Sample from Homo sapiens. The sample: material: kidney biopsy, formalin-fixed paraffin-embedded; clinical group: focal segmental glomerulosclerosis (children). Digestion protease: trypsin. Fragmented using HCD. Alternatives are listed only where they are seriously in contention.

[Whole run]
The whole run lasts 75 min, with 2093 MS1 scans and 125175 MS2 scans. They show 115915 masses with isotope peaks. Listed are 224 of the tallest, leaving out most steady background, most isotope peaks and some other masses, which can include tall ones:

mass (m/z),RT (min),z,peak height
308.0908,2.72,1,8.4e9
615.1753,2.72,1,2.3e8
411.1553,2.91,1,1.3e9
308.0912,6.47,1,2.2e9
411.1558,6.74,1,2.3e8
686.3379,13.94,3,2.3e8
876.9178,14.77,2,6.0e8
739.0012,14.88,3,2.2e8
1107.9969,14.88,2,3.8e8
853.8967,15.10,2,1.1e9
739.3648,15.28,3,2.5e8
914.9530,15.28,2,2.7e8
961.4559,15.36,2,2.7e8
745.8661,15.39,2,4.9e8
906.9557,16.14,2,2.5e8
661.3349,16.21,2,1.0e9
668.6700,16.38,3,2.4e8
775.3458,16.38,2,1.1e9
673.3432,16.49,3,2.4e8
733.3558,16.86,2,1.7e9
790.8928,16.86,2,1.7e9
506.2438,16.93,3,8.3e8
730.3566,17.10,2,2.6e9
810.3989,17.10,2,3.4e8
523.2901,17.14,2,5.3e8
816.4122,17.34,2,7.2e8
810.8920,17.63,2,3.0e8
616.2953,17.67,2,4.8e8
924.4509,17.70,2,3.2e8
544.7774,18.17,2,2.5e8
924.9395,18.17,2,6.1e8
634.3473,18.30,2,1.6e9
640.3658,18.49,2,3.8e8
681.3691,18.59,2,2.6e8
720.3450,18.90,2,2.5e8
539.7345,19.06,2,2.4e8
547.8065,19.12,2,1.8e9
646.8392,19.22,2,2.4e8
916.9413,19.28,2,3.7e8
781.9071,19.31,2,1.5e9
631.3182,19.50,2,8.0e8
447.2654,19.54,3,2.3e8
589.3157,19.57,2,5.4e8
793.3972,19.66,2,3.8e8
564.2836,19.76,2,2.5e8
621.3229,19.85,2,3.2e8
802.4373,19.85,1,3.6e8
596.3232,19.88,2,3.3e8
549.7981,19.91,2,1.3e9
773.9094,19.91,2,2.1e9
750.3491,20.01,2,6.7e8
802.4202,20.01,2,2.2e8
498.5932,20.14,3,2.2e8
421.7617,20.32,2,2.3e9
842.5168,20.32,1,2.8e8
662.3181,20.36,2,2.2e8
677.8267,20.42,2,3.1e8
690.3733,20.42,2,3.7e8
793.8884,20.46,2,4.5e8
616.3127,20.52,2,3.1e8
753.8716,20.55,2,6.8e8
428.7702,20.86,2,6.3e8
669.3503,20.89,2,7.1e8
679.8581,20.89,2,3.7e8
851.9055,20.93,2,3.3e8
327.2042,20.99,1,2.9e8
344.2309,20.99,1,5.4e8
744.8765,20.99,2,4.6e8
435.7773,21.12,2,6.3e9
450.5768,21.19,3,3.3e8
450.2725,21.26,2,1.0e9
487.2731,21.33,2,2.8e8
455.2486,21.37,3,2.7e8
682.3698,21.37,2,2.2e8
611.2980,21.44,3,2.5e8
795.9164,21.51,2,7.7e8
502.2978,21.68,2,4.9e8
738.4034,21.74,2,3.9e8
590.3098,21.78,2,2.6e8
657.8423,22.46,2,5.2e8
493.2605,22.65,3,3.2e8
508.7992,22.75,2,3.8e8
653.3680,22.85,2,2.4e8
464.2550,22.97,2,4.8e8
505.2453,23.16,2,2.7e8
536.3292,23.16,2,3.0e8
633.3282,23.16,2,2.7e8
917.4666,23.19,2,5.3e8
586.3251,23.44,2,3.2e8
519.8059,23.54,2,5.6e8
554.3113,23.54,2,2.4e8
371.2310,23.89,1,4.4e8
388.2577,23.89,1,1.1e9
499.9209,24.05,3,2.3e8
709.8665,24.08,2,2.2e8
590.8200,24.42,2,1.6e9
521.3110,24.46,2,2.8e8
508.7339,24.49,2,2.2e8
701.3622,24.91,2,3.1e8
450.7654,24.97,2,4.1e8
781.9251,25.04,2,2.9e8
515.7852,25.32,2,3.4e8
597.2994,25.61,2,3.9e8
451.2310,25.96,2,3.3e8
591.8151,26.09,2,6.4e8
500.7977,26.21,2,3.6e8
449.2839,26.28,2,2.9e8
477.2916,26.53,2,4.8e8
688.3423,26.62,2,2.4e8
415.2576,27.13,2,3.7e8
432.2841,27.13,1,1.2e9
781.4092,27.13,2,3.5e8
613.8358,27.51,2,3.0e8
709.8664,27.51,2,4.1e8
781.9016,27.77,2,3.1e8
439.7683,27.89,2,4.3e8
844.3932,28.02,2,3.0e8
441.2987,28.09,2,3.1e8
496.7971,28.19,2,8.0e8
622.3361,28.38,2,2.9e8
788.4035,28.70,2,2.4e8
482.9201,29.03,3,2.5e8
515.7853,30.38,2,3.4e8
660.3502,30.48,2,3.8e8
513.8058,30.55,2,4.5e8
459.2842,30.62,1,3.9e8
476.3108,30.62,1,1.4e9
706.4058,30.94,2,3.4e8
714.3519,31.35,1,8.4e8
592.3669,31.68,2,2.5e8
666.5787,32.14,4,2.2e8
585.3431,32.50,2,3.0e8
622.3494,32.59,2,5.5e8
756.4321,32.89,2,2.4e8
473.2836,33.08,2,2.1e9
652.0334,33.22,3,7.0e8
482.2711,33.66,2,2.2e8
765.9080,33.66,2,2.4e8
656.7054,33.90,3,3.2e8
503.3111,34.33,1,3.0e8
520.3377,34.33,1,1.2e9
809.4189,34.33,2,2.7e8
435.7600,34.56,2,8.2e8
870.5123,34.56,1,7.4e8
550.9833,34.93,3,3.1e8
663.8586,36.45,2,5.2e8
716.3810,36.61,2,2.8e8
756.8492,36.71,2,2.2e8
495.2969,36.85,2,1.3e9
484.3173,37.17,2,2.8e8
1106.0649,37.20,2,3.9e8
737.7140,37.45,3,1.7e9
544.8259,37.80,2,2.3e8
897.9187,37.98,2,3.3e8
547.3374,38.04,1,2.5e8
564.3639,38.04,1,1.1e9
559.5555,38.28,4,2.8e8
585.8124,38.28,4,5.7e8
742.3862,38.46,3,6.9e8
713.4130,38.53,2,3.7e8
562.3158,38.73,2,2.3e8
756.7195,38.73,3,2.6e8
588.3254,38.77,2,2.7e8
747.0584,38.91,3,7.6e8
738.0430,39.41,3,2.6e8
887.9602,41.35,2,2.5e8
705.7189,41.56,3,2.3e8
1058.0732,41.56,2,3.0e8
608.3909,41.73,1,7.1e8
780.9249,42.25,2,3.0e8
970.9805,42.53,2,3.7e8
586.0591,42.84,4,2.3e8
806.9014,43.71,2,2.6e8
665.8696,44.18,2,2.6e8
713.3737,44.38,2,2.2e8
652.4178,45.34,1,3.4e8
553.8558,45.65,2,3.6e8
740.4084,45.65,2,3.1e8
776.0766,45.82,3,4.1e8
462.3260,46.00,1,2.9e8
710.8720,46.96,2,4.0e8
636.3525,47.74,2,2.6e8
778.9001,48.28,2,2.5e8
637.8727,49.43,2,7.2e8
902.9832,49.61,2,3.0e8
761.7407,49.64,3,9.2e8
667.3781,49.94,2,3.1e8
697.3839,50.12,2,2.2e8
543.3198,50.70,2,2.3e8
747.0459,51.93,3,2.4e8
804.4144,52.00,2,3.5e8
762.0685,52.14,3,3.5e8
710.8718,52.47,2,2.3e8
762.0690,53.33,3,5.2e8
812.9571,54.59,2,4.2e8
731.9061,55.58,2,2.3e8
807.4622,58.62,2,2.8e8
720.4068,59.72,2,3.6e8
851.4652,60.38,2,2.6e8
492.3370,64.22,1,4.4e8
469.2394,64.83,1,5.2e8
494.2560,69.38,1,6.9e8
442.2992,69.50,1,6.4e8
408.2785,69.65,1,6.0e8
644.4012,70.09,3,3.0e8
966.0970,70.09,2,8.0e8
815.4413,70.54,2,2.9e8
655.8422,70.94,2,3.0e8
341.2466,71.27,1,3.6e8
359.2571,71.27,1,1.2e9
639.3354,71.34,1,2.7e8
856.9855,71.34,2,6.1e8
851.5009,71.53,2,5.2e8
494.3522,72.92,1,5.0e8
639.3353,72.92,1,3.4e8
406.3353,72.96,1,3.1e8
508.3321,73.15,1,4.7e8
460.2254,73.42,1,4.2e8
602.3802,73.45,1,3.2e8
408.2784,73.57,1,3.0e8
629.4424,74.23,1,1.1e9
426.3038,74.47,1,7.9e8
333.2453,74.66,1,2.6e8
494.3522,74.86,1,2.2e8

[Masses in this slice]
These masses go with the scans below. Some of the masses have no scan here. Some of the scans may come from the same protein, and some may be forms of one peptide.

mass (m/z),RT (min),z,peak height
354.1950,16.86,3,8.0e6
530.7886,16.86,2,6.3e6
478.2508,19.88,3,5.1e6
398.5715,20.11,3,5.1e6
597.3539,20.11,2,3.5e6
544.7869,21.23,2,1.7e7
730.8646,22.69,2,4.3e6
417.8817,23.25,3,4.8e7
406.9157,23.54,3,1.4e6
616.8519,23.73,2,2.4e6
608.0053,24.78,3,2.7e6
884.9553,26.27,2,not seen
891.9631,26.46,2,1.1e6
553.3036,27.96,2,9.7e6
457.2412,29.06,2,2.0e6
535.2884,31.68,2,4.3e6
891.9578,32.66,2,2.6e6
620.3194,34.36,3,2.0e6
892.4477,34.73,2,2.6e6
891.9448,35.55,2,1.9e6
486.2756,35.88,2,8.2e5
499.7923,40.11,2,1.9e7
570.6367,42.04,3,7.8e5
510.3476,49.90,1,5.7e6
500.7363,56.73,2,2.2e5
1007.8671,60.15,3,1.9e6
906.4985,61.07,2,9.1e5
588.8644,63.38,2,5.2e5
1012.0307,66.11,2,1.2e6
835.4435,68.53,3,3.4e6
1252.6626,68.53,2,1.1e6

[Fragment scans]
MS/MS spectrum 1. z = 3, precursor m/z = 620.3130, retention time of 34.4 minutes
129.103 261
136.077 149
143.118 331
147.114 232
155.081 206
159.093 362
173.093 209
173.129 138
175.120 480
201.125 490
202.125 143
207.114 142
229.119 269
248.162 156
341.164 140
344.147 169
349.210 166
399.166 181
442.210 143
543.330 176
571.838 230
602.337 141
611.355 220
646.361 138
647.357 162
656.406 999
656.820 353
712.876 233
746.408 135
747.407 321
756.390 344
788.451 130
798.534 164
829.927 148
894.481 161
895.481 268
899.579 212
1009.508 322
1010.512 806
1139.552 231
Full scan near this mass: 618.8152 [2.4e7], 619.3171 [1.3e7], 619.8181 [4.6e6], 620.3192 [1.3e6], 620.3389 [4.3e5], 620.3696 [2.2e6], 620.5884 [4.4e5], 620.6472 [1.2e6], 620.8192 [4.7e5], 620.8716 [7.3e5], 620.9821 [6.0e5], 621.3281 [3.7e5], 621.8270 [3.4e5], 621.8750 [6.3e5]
Call: EAFSLFDK(me)DGDGTITTK
P(correct): 20%
Alternatives: EAFSLFDKD(me)GDGTITTK, probability 5%; EAFSLFDKDGD(me)GTITTK, probability 5%; EAFSLFD(me)KDGDGTITTK, probability 5%
The doubt is over which residue is modified.
Labelled peaks, taking the likeliest candidate: 147.11 [y1], 248.16 [y2], 349.21 [y3], 712.88 [y13^2], 756.39 [y14^2], 829.93 [y15^2], 129.10 [y1-H2O], 173.09 [a2]

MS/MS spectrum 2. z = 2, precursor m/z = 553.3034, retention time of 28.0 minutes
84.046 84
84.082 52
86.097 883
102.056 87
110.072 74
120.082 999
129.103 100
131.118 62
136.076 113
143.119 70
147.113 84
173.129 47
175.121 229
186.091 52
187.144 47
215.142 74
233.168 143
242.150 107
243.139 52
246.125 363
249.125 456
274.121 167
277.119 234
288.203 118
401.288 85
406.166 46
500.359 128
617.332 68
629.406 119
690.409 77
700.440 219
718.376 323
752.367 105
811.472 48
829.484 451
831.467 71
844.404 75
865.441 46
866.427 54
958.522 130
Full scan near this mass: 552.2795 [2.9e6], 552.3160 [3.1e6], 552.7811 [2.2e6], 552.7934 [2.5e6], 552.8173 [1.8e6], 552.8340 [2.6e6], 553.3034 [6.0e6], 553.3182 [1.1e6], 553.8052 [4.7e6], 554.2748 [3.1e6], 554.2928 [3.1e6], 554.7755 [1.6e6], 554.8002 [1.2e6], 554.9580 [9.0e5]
Call: FEEAEVIIR
P(correct): 99%
Alternatives: n/a
Labelled peaks: 175.12 [y1], 288.20 [y2], 401.29 [y3], 500.36 [y4], 629.41 [y5], 700.44 [y6], 829.48 [y7], 958.52 [y8], 277.12 [b2], 406.17 [b3], 811.47 [y7-H2O], 249.13 [a2], 84.05 [E-H2O immonium], 86.10 [L/I immonium], 102.06 [E immonium], 120.08 [F immonium]

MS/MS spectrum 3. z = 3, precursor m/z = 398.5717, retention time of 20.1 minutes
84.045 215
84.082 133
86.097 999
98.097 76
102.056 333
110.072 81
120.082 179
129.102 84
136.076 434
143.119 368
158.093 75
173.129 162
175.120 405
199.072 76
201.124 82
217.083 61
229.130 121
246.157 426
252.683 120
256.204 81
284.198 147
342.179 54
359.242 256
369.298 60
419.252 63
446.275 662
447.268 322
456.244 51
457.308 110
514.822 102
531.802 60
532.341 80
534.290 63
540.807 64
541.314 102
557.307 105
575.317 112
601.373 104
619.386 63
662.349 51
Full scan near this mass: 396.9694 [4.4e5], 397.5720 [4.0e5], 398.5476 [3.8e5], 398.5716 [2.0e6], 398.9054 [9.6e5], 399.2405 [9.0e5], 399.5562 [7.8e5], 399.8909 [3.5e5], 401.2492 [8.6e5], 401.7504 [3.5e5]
Call: IK(me)LYSESLAR
P(correct): 90%
Alternatives: n/a
Labelled peaks: 175.12 [y1], 246.16 [y2], 359.24 [y3], 446.28 [y4], 575.32 [y5], 662.35 [y6], 540.81 [y9^2], 256.20 [b2], 619.39 [b5], 158.09 [y1-NH3], 229.13 [y2-NH3], 557.31 [y5-H2O], 531.80 [y9-H2O^2], 601.37 [b5-H2O], 173.13 [internal-SL-CO], 199.07 [internal-SE-H2O], 201.12 [internal-SL], 217.08 [internal-SE], 84.05 [E-H2O immonium], 86.10 [L/I immonium], 102.06 [E immonium], 136.08 [Y immonium]

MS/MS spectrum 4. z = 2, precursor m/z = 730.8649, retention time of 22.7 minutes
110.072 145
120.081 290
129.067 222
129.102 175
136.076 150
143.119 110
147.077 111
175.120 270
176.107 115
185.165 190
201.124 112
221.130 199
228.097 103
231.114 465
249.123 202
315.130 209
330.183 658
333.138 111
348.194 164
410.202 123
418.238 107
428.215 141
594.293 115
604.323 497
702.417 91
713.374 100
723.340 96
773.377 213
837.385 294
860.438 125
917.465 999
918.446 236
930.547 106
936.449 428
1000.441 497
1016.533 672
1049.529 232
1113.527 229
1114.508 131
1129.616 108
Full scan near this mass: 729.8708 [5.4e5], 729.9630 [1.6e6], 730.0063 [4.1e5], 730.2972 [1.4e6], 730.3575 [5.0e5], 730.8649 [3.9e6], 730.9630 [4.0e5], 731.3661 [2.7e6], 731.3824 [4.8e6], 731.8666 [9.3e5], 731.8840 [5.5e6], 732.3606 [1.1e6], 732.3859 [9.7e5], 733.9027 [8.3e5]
Call: FTVIYNEQM(ox)ASK(me)
P(correct): 30%
Alternatives: FTVIYNE(me)QM(ox)ASK, probability 5%
The doubt is over which residue is modified.
Labelled peaks, taking the likeliest candidate: 594.29 [y5], 723.34 [y6], 837.39 [y7], 1000.44 [y8], 1113.53 [y9], 249.12 [b2], 348.19 [b3], 143.12 [y1-H2O], 773.38 [y7-CH4SO], 936.45 [y8-CH4SO], 1049.53 [y9-CH4SO], 231.11 [b2-H2O], 330.18 [b3-H2O], 221.13 [a2], 120.08 [F immonium], 136.08 [Y immonium]

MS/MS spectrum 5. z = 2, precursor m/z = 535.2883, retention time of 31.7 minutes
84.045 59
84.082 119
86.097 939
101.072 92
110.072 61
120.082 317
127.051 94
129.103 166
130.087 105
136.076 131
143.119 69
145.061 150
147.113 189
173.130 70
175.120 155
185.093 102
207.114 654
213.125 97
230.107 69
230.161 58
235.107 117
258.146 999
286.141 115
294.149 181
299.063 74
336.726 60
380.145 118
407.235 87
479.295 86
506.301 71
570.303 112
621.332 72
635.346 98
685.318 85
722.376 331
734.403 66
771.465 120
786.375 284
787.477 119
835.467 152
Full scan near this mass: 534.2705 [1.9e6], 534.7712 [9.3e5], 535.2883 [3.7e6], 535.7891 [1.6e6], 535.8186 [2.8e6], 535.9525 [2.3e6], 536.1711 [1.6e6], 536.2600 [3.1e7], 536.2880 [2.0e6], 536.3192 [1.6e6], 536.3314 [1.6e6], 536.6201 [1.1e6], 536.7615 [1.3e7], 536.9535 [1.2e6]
Call: SFTVM(ox)ELVK
P(correct): 99%
Alternatives: n/a
Labelled peaks: 147.11 [y1], 635.35 [y5], 734.40 [y6], 835.47 [y7], 235.11 [b2], 129.10 [y1-H2O], 130.09 [y1-NH3], 771.47 [y7-CH4SO], 207.11 [a2], 84.05 [E-H2O immonium], 84.08 [K-NH3 immonium], 86.10 [L/I immonium], 120.08 [F immonium]

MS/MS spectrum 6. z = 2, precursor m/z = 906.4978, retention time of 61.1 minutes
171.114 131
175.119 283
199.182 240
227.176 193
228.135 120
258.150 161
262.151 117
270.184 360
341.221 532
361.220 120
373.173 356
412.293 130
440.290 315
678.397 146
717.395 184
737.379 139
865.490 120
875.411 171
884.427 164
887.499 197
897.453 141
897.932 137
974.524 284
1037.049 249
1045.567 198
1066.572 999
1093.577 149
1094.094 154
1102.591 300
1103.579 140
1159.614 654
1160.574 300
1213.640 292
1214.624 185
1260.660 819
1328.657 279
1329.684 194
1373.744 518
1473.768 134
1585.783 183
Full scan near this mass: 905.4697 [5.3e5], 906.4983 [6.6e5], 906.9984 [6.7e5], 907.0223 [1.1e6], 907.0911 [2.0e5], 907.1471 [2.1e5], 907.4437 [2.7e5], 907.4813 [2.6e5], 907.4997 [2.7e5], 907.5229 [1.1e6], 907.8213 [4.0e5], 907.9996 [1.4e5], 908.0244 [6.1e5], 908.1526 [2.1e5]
Call: IITRDFPQYFAVVSR
P(correct): 90%
Alternatives: n/a
Labelled peaks: 175.12 [y1], 262.15 [y2], 361.22 [y3], 678.40 [y6], 1066.57 [y9], 1213.64 [y10], 1328.66 [y11], 227.18 [b2], 199.18 [a2]
Apparently also in the isolation window: GLVAVITGGASGLGLATAER/2 at m/z 907.02, with 171.11 [b2], 270.18 [b3], 341.22 [b4], 440.29 [b5], 887.50 [y9], 974.52 [y10], 1045.57 [y11], 1102.59 [y12], 1159.61 [y13], 1260.66 [y14], 1373.74 [y15]

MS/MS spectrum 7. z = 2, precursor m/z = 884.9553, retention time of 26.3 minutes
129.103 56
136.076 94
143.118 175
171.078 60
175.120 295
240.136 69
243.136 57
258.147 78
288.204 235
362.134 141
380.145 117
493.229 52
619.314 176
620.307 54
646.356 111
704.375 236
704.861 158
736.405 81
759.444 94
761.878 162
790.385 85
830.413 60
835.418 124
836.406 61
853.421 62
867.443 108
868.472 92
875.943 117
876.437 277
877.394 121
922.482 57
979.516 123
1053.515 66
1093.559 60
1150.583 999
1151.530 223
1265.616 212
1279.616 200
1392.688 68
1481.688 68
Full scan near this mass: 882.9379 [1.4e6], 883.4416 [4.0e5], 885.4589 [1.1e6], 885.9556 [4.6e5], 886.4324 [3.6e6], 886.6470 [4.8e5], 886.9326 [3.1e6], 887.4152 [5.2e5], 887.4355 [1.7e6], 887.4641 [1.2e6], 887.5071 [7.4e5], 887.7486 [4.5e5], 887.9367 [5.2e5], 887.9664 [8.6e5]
Call: no reliable match

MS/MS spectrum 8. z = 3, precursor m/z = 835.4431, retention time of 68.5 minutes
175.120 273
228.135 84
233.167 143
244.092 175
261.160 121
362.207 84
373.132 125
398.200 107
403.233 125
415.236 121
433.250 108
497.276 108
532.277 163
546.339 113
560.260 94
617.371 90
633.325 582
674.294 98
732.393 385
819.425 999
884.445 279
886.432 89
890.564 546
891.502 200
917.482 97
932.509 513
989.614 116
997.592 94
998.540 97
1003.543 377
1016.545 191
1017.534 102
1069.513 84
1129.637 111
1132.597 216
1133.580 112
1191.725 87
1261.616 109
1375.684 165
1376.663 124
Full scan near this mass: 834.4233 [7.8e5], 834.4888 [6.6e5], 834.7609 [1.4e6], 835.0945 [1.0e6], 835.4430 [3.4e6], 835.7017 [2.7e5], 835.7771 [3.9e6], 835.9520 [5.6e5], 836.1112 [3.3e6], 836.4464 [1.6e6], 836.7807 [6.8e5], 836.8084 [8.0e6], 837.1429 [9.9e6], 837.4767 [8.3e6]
Call: FLTALAQDGVINEEALSVTELDR
P(correct): 99%
Alternatives: n/a
Labelled peaks: 175.12 [y1], 403.23 [y3], 532.28 [y4], 633.33 [y5], 732.39 [y6], 819.43 [y7], 932.51 [y8], 1003.54 [y9], 1132.60 [y10], 1261.62 [y11], 1375.68 [y12], 261.16 [b2], 362.21 [b3], 433.25 [b4], 546.34 [b5], 617.37 [b6], 917.48 [b9], 1016.55 [b10], 1129.64 [b11], 415.24 [b4-H2O], 998.54 [b10-H2O], 233.17 [a2], 228.14 [internal-IN], 244.09 [internal-QD]

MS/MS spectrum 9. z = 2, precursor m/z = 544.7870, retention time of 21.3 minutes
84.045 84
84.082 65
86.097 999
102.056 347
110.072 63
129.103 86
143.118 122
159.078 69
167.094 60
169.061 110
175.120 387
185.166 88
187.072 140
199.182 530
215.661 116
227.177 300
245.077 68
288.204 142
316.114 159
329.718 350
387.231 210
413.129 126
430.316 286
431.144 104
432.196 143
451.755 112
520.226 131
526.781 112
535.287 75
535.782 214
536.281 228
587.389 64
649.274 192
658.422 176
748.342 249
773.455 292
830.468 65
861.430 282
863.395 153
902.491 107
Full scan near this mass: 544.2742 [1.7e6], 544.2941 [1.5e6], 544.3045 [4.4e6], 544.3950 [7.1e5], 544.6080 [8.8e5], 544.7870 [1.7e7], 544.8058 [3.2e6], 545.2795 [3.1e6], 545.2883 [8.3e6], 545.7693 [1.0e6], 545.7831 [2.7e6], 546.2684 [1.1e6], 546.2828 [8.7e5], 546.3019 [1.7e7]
Call: (fo)-ASEDLEKLR
P(correct): 85%
Alternatives: n/a
Labelled peaks: 175.12 [y1], 288.20 [y2], 658.42 [y5], 329.72 [y5^2], 773.46 [y6], 387.23 [y6^2], 902.49 [y7], 451.76 [y7^2], 187.07 [b2], 316.11 [b3], 431.14 [b4], 169.06 [b2-H2O], 413.13 [b4-H2O], 159.08 [a2], 535.78 [p-H2O^2], 245.08 [internal-ED], 84.05 [E-H2O immonium], 84.08 [K-NH3 immonium], 86.10 [L/I immonium], 102.06 [E immonium], 536.28 [p-H2O^2+i]

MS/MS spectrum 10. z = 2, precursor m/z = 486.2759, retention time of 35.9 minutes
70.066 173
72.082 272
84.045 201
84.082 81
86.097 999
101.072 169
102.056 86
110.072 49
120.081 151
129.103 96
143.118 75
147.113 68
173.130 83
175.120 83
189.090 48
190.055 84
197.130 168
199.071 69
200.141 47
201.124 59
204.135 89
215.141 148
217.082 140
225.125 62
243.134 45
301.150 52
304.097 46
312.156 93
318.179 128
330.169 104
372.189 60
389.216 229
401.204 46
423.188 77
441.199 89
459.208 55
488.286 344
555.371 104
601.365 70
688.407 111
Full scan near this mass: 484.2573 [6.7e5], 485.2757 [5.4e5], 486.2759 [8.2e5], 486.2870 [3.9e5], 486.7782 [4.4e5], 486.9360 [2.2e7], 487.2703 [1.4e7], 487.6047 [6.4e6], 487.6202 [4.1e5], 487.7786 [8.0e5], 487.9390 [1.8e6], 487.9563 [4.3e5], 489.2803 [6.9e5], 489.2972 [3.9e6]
Call: (ac)-M(ox)NILAPVR
P(correct): 98%
Alternatives: n/a
Labelled peaks: 175.12 [y1], 555.37 [y5], 190.06 [b1], 304.10 [b2], 70.07 [P immonium], 72.08 [V immonium], 86.10 [L/I immonium]
Apparently also in the isolation window: ELSEIAQSIVANGK/3 at m/z 486.94, with 147.11 [y1], 204.14 [y2], 243.13 [b2], 318.18 [y3], 330.17 [b3], 389.22 [y4], 459.21 [b4], 488.29 [y5], 601.37 [y6]

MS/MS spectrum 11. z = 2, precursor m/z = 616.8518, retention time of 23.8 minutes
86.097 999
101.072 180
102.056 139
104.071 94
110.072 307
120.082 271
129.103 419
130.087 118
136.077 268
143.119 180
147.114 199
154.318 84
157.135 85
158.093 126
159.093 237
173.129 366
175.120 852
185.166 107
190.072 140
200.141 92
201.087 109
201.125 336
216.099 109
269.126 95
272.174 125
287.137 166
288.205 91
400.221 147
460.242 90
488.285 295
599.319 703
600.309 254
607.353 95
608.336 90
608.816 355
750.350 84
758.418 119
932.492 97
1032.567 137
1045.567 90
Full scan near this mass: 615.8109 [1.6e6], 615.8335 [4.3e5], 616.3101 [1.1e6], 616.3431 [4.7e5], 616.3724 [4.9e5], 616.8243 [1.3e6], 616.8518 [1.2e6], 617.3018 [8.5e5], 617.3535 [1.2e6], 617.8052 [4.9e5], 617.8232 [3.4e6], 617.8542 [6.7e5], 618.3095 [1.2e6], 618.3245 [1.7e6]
Call: TVASATTAIEIR
P(correct): 90%
Alternatives: n/a
Labelled peaks: 175.12 [y1], 288.21 [y2], 1032.57 [y10], 201.13 [b2], 158.09 [y1-NH3], 400.22 [y3-NH3], 173.13 [a2], 608.34 [p-NH3^2], 86.10 [L/I immonium], 102.06 [E immonium]

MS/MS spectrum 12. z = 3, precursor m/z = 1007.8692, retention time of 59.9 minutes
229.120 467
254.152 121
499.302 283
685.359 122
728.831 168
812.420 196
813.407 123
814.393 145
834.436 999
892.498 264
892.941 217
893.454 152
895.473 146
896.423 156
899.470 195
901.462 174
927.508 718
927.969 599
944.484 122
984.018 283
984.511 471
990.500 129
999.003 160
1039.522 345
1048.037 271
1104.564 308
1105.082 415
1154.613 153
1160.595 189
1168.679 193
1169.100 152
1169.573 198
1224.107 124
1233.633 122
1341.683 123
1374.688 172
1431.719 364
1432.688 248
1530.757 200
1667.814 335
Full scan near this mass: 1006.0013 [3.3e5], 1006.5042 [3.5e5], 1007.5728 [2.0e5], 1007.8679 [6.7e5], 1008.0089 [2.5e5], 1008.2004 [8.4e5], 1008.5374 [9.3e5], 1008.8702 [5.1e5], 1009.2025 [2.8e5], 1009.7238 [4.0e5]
Call: unassigned

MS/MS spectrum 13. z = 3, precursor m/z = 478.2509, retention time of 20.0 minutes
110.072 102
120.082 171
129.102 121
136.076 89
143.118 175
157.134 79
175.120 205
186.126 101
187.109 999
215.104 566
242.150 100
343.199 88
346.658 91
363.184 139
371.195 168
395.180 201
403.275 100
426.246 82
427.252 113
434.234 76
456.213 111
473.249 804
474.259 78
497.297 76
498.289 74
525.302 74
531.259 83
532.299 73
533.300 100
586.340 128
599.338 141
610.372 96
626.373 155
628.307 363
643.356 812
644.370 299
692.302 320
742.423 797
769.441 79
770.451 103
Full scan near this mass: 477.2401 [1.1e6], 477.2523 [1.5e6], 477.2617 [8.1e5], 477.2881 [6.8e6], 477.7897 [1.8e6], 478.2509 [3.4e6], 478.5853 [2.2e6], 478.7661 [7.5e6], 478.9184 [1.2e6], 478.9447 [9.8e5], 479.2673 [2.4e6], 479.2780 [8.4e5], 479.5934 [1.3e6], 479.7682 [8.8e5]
Call: FK(me)IPGSPP(ox)ESMGR
P(correct): 25%
Alternatives: FK(me)IPGSPPESM(ox)GR, probability 15%
The doubt is over which residue is modified.
Labelled peaks, taking the likeliest candidate: 175.12 [y1], 363.18 [y3], 692.30 [y6], 346.66 [y6^2], 395.18 [y7^2], 403.28 [b3], 644.37 [b6], 242.15 [b4-NH3^2], 626.37 [b6-H2O], 120.08 [F immonium]

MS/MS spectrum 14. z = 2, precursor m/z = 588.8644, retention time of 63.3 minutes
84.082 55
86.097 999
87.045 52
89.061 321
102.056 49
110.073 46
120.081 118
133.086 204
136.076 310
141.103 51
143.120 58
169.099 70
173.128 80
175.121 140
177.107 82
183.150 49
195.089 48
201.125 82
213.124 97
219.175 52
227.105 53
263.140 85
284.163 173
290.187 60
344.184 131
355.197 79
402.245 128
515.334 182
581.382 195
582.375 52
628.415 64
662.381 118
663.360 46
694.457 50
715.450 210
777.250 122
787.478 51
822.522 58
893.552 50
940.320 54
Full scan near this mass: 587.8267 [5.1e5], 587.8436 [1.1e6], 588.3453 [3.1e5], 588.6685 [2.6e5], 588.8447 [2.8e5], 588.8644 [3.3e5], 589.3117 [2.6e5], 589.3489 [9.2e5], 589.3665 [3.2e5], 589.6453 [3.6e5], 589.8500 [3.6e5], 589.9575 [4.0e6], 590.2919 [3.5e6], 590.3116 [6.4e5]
Call: (fo)-ALAAQLPVLPR
P(correct): 85%
Alternatives: n/a
Labelled peaks: 175.12 [y1], 581.38 [y5], 694.46 [y6], 822.52 [y7], 893.55 [y8], 213.12 [b2], 284.16 [b3], 355.20 [b4], 86.10 [L/I immonium]

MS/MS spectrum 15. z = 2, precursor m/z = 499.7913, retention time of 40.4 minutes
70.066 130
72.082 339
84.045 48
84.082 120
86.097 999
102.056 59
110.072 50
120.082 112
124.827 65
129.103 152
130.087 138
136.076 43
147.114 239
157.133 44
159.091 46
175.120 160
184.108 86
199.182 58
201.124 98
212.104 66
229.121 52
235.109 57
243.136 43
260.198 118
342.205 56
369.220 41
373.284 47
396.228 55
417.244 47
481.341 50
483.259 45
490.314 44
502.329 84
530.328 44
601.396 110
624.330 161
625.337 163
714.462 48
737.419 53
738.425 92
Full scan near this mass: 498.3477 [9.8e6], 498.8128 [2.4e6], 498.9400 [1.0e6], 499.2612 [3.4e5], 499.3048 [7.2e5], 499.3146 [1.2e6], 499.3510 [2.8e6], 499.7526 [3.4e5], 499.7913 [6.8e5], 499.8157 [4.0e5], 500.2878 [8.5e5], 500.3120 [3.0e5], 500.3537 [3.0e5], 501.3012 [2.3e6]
Call: not identified

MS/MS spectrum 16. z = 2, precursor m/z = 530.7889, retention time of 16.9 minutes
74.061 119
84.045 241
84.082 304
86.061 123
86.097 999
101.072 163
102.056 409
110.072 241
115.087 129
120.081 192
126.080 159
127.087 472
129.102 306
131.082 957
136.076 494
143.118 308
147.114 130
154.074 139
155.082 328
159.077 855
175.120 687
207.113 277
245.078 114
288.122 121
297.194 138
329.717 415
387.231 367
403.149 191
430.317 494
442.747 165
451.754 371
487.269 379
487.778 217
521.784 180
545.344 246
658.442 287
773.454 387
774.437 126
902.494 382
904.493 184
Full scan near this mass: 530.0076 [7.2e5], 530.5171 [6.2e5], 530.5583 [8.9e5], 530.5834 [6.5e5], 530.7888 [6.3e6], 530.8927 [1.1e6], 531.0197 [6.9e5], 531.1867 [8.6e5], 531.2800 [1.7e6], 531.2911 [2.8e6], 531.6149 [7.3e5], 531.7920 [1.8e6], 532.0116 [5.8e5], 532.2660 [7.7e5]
Against scan 9, this peptide measures about 28.00 Da lighter. Shared peaks include scan 9's y1, y5^2, y6, y6^2, y7 and y7^2. Moved by the same mass: scan 9's b2 to 159.08, b3 to 288.12, b4 to 403.15.
Call: ASEDLEKLR
P(correct): 95%
Alternatives: n/a
Labelled peaks: 175.12 [y1], 545.34 [y4], 329.72 [y5^2], 773.45 [y6], 387.23 [y6^2], 902.49 [y7], 451.75 [y7^2], 159.08 [b2], 288.12 [b3], 403.15 [b4], 442.75 [y7-H2O^2], 131.08 [a2], 521.78 [p-H2O^2], 245.08 [internal-ED], 84.05 [E-H2O immonium], 84.08 [K-NH3 immonium], 86.10 [L/I immonium], 102.06 [E immonium]

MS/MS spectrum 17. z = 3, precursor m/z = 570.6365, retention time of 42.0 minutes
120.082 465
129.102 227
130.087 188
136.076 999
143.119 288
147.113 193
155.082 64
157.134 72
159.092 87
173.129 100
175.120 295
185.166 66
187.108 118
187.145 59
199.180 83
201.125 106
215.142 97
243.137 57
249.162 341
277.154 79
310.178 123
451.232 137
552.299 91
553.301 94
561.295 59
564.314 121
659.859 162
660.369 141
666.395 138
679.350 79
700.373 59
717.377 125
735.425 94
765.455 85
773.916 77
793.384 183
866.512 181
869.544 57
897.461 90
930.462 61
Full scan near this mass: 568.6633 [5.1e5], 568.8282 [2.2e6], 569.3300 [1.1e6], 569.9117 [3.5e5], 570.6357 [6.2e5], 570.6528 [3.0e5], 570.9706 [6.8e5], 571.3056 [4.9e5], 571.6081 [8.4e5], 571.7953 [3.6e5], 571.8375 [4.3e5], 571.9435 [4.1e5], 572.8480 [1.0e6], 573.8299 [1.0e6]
Call: YLDFK(me)VTEGSFVYK
P(correct): 85%
Alternatives: n/a
Labelled peaks: 147.11 [y1], 310.18 [y2], 700.37 [y6], 930.46 [y8], 659.86 [y11^2], 717.38 [y12^2], 773.92 [y13^2], 277.15 [b2], 129.10 [y1-H2O], 130.09 [y1-NH3], 249.16 [a2], 173.13 [internal-VT-CO], 201.13 [internal-VT], 120.08 [F immonium], 136.08 [Y immonium]

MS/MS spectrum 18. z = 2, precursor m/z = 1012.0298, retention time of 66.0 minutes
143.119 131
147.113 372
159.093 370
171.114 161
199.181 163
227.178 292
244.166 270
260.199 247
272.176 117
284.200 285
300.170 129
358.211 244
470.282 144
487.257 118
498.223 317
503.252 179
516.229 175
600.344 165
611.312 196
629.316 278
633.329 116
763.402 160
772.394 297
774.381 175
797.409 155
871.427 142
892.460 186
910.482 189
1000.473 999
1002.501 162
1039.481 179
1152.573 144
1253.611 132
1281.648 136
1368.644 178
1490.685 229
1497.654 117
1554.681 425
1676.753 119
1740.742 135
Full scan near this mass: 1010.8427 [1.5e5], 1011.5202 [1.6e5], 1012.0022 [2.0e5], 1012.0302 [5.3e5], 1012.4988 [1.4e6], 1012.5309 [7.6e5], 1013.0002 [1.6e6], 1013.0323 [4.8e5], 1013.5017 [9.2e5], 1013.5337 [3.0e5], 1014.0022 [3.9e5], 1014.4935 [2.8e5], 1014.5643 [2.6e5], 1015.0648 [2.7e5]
Call: ILIDTGEPAIPEYISC(triox)LK
P(correct): 85%
Alternatives: n/a
Labelled peaks: 147.11 [y1], 260.20 [y2], 498.22 [y4], 611.31 [y5], 774.38 [y6], 1000.47 [y8], 1281.65 [y11], 227.18 [b2], 199.18 [a2], 503.25 [internal-IPEY]

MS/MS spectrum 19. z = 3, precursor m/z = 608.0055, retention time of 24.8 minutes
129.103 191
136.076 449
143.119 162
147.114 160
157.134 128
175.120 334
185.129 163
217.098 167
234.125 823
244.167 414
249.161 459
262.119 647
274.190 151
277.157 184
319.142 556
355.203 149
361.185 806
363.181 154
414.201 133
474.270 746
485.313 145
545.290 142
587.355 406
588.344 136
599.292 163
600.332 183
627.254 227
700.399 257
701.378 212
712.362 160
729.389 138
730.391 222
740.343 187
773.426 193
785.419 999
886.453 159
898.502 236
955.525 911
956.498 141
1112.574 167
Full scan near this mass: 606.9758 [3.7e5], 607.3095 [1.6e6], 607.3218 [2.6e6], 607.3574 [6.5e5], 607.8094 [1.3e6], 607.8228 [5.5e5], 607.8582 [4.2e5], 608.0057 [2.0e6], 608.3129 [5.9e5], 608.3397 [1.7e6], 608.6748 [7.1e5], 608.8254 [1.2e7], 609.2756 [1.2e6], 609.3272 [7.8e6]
Call: unknown

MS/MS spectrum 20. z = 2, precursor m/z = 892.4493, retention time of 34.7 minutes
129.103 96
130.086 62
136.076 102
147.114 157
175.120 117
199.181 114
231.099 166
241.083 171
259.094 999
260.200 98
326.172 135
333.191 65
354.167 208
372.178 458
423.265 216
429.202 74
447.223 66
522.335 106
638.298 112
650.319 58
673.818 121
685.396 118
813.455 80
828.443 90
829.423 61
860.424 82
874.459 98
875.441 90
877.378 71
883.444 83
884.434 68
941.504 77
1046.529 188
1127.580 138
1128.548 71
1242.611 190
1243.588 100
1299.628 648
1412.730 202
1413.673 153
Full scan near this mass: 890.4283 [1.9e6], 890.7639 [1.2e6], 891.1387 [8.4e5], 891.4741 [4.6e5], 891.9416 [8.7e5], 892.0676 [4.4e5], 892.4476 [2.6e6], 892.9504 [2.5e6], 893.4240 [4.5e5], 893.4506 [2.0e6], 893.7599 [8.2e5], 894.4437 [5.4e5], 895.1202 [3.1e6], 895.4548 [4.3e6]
Call: EEIIGN(deam)GEQQYVYLK
P(correct): 99%
Alternatives: n/a
Labelled peaks: 147.11 [y1], 260.20 [y2], 423.27 [y3], 522.34 [y4], 685.40 [y5], 813.46 [y6], 1127.58 [y9], 1242.61 [y10], 1299.63 [y11], 650.32 [y11^2], 259.09 [b2], 372.18 [b3], 129.10 [y1-H2O], 130.09 [y1-NH3], 241.08 [b2-H2O], 354.17 [b3-H2O], 231.10 [a2], 883.44 [p-H2O^2], 136.08 [Y immonium]

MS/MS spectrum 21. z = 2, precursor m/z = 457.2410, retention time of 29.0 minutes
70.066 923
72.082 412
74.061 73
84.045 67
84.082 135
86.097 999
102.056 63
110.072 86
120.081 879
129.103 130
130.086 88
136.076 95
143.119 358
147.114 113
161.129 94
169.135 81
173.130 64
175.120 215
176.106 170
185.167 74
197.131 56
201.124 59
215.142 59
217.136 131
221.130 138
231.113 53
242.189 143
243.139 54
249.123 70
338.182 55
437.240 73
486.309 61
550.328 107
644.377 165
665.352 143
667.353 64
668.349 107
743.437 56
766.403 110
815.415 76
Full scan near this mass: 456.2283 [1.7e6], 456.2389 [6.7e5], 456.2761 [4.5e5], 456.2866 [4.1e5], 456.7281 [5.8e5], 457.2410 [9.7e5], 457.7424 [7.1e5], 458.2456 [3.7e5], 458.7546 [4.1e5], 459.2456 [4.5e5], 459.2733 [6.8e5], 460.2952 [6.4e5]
Call: FTDLFE(me)K
P(correct): 70%
Alternatives: n/a
Labelled peaks: 147.11 [y1], 437.24 [y3], 550.33 [y4], 665.35 [y5], 766.40 [y6], 249.12 [b2], 129.10 [y1-H2O], 130.09 [y1-NH3], 231.11 [b2-H2O], 221.13 [a2], 74.06 [T immonium], 84.08 [K-NH3 immonium], 86.10 [L/I immonium], 120.08 [F immonium]

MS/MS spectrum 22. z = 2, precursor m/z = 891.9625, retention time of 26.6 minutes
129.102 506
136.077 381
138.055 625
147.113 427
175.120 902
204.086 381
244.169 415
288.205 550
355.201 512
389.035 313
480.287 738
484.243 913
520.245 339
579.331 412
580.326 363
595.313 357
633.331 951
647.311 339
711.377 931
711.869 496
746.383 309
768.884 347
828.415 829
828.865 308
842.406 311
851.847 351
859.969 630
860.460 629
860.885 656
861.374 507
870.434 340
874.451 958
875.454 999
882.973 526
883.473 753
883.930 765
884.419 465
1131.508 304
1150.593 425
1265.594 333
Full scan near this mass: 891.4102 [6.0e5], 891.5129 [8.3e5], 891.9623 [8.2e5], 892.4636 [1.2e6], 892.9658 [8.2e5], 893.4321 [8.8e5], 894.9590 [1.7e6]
Call: VFDK(me2)DGNGYISAAELR
P(correct): 40%
Alternatives: n/a
Labelled peaks: 175.12 [y1], 288.21 [y2], 1150.59 [y11], 1265.59 [y12], 711.38 [y13^2], 768.88 [y14^2], 842.41 [y15^2], 633.33 [b5], 136.08 [Y immonium]

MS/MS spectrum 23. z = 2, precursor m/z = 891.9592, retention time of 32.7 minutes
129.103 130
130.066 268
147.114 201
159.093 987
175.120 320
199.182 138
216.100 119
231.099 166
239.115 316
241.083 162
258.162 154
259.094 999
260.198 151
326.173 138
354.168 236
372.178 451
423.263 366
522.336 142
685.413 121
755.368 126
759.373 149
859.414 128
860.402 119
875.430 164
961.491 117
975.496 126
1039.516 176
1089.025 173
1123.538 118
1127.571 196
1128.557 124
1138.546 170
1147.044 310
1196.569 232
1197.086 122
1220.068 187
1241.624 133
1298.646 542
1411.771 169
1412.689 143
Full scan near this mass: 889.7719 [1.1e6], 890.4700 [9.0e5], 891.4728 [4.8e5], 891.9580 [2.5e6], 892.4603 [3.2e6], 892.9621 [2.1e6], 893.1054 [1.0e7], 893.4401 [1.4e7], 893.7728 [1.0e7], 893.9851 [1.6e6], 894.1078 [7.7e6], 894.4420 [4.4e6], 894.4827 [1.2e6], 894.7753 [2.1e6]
Relative to scan 20, this peptide measures about 0.98 Da lighter. Shared peaks include scan 20's b2, b3, y1, y2, y3, y4 and y9. Shifted by that mass: that scan's y10 to 1241.62, y11 to 1298.65.
Call: EEIIGNGEQQYVYLK
P(correct): 99%
Alternatives: n/a
Labelled peaks: 147.11 [y1], 260.20 [y2], 423.26 [y3], 522.34 [y4], 1127.57 [y9], 1241.62 [y10], 1298.65 [y11], 259.09 [b2], 372.18 [b3], 129.10 [y1-H2O], 241.08 [b2-H2O], 354.17 [b3-H2O], 231.10 [a2]

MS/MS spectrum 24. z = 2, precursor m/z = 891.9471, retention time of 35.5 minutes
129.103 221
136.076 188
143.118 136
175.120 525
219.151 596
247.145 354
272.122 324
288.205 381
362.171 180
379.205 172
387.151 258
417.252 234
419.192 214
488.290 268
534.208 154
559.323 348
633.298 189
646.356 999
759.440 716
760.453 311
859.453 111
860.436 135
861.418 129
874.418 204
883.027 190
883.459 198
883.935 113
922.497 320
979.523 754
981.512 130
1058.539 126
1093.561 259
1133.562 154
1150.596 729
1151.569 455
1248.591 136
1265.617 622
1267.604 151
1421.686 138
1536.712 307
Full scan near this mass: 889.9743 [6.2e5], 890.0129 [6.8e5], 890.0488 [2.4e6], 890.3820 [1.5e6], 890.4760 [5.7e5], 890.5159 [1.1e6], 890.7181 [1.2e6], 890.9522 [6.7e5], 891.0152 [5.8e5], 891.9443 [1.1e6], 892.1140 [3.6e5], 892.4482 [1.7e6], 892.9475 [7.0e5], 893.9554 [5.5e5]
Call: VFDK(fo)DGNGYISAAELR
P(correct): 90%
Alternatives: n/a
Labelled peaks: 175.12 [y1], 288.21 [y2], 417.25 [y3], 488.29 [y4], 559.32 [y5], 646.36 [y6], 759.44 [y7], 922.50 [y8], 979.52 [y9], 1093.56 [y10], 1150.60 [y11], 1265.62 [y12], 1421.69 [y13], 1536.71 [y14], 247.15 [b2], 362.17 [b3], 633.30 [b5], 1133.56 [y11-NH3], 1248.59 [y12-NH3], 219.15 [a2], 387.15 [internal-DK(fo)D], 419.19 [internal-FDK(fo)], 136.08 [Y immonium]

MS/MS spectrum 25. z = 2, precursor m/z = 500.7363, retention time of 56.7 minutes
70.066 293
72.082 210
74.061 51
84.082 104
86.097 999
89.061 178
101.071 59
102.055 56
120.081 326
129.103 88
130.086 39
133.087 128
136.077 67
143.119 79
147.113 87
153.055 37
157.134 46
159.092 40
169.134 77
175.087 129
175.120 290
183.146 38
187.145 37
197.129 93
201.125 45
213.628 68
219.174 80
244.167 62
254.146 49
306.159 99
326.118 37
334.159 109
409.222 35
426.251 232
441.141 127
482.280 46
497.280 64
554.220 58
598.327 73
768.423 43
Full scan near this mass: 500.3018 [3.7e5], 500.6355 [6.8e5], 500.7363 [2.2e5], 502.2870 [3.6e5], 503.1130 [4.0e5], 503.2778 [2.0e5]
Call: FWLIDC(triox)R
P(correct): 90%
Alternatives: n/a
Labelled peaks: 175.12 [y1], 326.12 [y2], 441.14 [y3], 554.22 [y4], 334.16 [b2], 306.16 [a2], 86.10 [L/I immonium], 120.08 [F immonium], 159.09 [W immonium]

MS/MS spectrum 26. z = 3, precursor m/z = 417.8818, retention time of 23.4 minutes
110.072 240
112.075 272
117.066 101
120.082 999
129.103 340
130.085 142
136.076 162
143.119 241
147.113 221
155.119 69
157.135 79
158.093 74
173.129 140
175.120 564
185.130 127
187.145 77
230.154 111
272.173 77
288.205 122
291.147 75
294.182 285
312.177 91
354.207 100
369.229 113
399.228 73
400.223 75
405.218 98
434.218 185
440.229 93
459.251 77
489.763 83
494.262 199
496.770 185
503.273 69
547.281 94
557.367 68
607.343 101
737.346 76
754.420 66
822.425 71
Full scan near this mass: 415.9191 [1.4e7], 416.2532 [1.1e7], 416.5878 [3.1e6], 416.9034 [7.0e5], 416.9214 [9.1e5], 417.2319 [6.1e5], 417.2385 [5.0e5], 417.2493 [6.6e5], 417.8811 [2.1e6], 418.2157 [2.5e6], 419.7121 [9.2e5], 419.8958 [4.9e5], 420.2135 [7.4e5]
Call: no reliable match

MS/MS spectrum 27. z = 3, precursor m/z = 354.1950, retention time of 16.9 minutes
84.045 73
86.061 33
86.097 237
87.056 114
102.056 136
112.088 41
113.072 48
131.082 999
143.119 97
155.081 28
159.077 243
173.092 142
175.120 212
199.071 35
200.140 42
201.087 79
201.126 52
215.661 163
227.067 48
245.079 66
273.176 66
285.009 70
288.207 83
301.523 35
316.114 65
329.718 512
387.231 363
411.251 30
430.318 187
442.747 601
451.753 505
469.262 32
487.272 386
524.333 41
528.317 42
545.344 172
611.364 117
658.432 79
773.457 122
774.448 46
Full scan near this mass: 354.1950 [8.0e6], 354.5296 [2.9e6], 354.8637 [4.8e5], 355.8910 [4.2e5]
The same neutral mass as scan 16, in a different charge state and at about the same time. Recurring here: that scan's b2, y1, y4, y5^2, y6, y6^2 and y7^2.
Call: ASEDLEKLR
P(correct): 99%
Alternatives: n/a
Labelled peaks: 175.12 [y1], 288.21 [y2], 545.34 [y4], 273.18 [y4^2], 658.43 [y5], 329.72 [y5^2], 773.46 [y6], 387.23 [y6^2], 451.75 [y7^2], 159.08 [b2], 200.14 [y3-NH3^2], 528.32 [y4-NH3], 442.75 [y7-H2O^2], 131.08 [a2], 227.07 [internal-ED-H2O], 245.08 [internal-ED], 84.05 [E-H2O immonium], 86.10 [L/I immonium], 102.06 [E immonium], 112.09 [R-NH3 immonium]

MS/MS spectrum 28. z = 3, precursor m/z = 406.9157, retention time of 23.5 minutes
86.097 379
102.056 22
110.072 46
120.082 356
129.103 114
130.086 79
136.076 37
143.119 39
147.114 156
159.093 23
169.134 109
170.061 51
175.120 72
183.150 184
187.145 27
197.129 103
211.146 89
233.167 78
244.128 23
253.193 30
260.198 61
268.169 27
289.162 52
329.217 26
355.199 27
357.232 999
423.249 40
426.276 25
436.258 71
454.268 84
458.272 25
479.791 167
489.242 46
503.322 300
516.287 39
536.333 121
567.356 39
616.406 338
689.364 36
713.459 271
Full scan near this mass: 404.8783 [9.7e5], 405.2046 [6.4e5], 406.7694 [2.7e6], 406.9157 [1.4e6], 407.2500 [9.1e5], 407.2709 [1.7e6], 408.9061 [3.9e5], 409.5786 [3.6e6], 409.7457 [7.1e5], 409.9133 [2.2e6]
Call: FLIK(me2)SIAENR
P(correct): 90%
Alternatives: n/a
Labelled peaks: 175.12 [y1], 289.16 [y2], 489.24 [y4], 689.36 [y6], 423.25 [y7^2], 479.79 [y8^2], 536.33 [y9^2], 713.46 [b6-NH3], 357.23 [b6-NH3^2], 233.17 [a2], 86.10 [L/I immonium], 102.06 [E immonium], 120.08 [F immonium]

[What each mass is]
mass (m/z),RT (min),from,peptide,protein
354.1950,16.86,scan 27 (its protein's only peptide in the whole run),ASEDLEKLR,KAT7 (rests on one peptide)
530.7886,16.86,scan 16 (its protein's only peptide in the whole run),ASEDLEKLR,KAT7 (rests on one peptide)
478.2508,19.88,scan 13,FK(me)IPGSPP(ox)ESMGR (only a guess),"GDI2, if the peptide is right"
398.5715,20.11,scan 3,IK(me)LYSESLAR,GDI2 (or a close relative)
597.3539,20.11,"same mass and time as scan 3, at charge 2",IK(me)LYSESLAR,GDI2 (or a close relative)
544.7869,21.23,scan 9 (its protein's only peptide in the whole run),(fo)-ASEDLEKLR,KAT7 (rests on one peptide)
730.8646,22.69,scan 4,FTVIYNEQM(ox)ASK(me) (only a guess),"TMT1A, if the peptide is right"
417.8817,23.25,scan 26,unknown,-
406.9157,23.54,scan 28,FLIK(me2)SIAENR,TMT1A
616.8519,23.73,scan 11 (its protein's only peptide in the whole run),TVASATTAIEIR,REPS1 (rests on one peptide)
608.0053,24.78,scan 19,unknown,-
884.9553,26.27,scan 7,unknown,-
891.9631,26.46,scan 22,VFDK(me2)DGNGYISAAELR (only a guess),"CALM1, if the peptide is right"
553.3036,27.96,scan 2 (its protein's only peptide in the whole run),FEEAEVIIR,SLC22A5 (rests on one peptide)
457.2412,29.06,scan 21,FTDLFE(me)K (uncertain),"PDCD6IP (or a close relative), if the peptide is right"
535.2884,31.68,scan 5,SFTVM(ox)ELVK,LACTB2
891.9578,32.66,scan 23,EEIIGNGEQQYVYLK,LACTB2
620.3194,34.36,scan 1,EAFSLFDK(me)DGDGTITTK (only a guess),"CALM1, if the peptide is right"
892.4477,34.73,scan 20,EEIIGN(deam)GEQQYVYLK,LACTB2
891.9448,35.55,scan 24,VFDK(fo)DGNGYISAAELR,CALM1
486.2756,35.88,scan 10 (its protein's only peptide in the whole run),(ac)-M(ox)NILAPVR,RAB34 (rests on one peptide)
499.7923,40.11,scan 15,unknown,-
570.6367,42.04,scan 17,YLDFK(me)VTEGSFVYK,GDI2
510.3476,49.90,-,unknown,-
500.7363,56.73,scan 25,FWLIDC(triox)R,ANK2
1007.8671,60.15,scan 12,unknown,-
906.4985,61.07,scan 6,IITRDFPQYFAVVSR,ANK2
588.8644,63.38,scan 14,(fo)-ALAAQLPVLPR,FAHD2A
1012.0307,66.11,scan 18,ILIDTGEPAIPEYISC(triox)LK,LACTB2
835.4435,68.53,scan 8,FLTALAQDGVINEEALSVTELDR,PDCD6IP
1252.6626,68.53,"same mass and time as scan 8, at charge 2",FLTALAQDGVINEEALSVTELDR,PDCD6IP

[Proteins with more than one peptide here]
- Scans 3 and 17: 2 peptides of Rab GDP dissociation inhibitor beta (GDI2, P50395). These scans cover residues 99-112 and 209-218 of its 445 residues. 1 of the peptides could also come from a close relative. Scan 13 may belong here too.
- Scans 5, 18, 20 and 23: 3 peptides of Endoribonuclease LACTB2 (LACTB2, Q53H82). These scans cover residues 43-60, 111-125 and 235-243 of its 288 residues.
- Scans 6 and 25: 2 peptides of Ankyrin-2 (ANK2, Q01484). These scans cover residues 1142-1156 and 1299-1305 of its 3957 residues.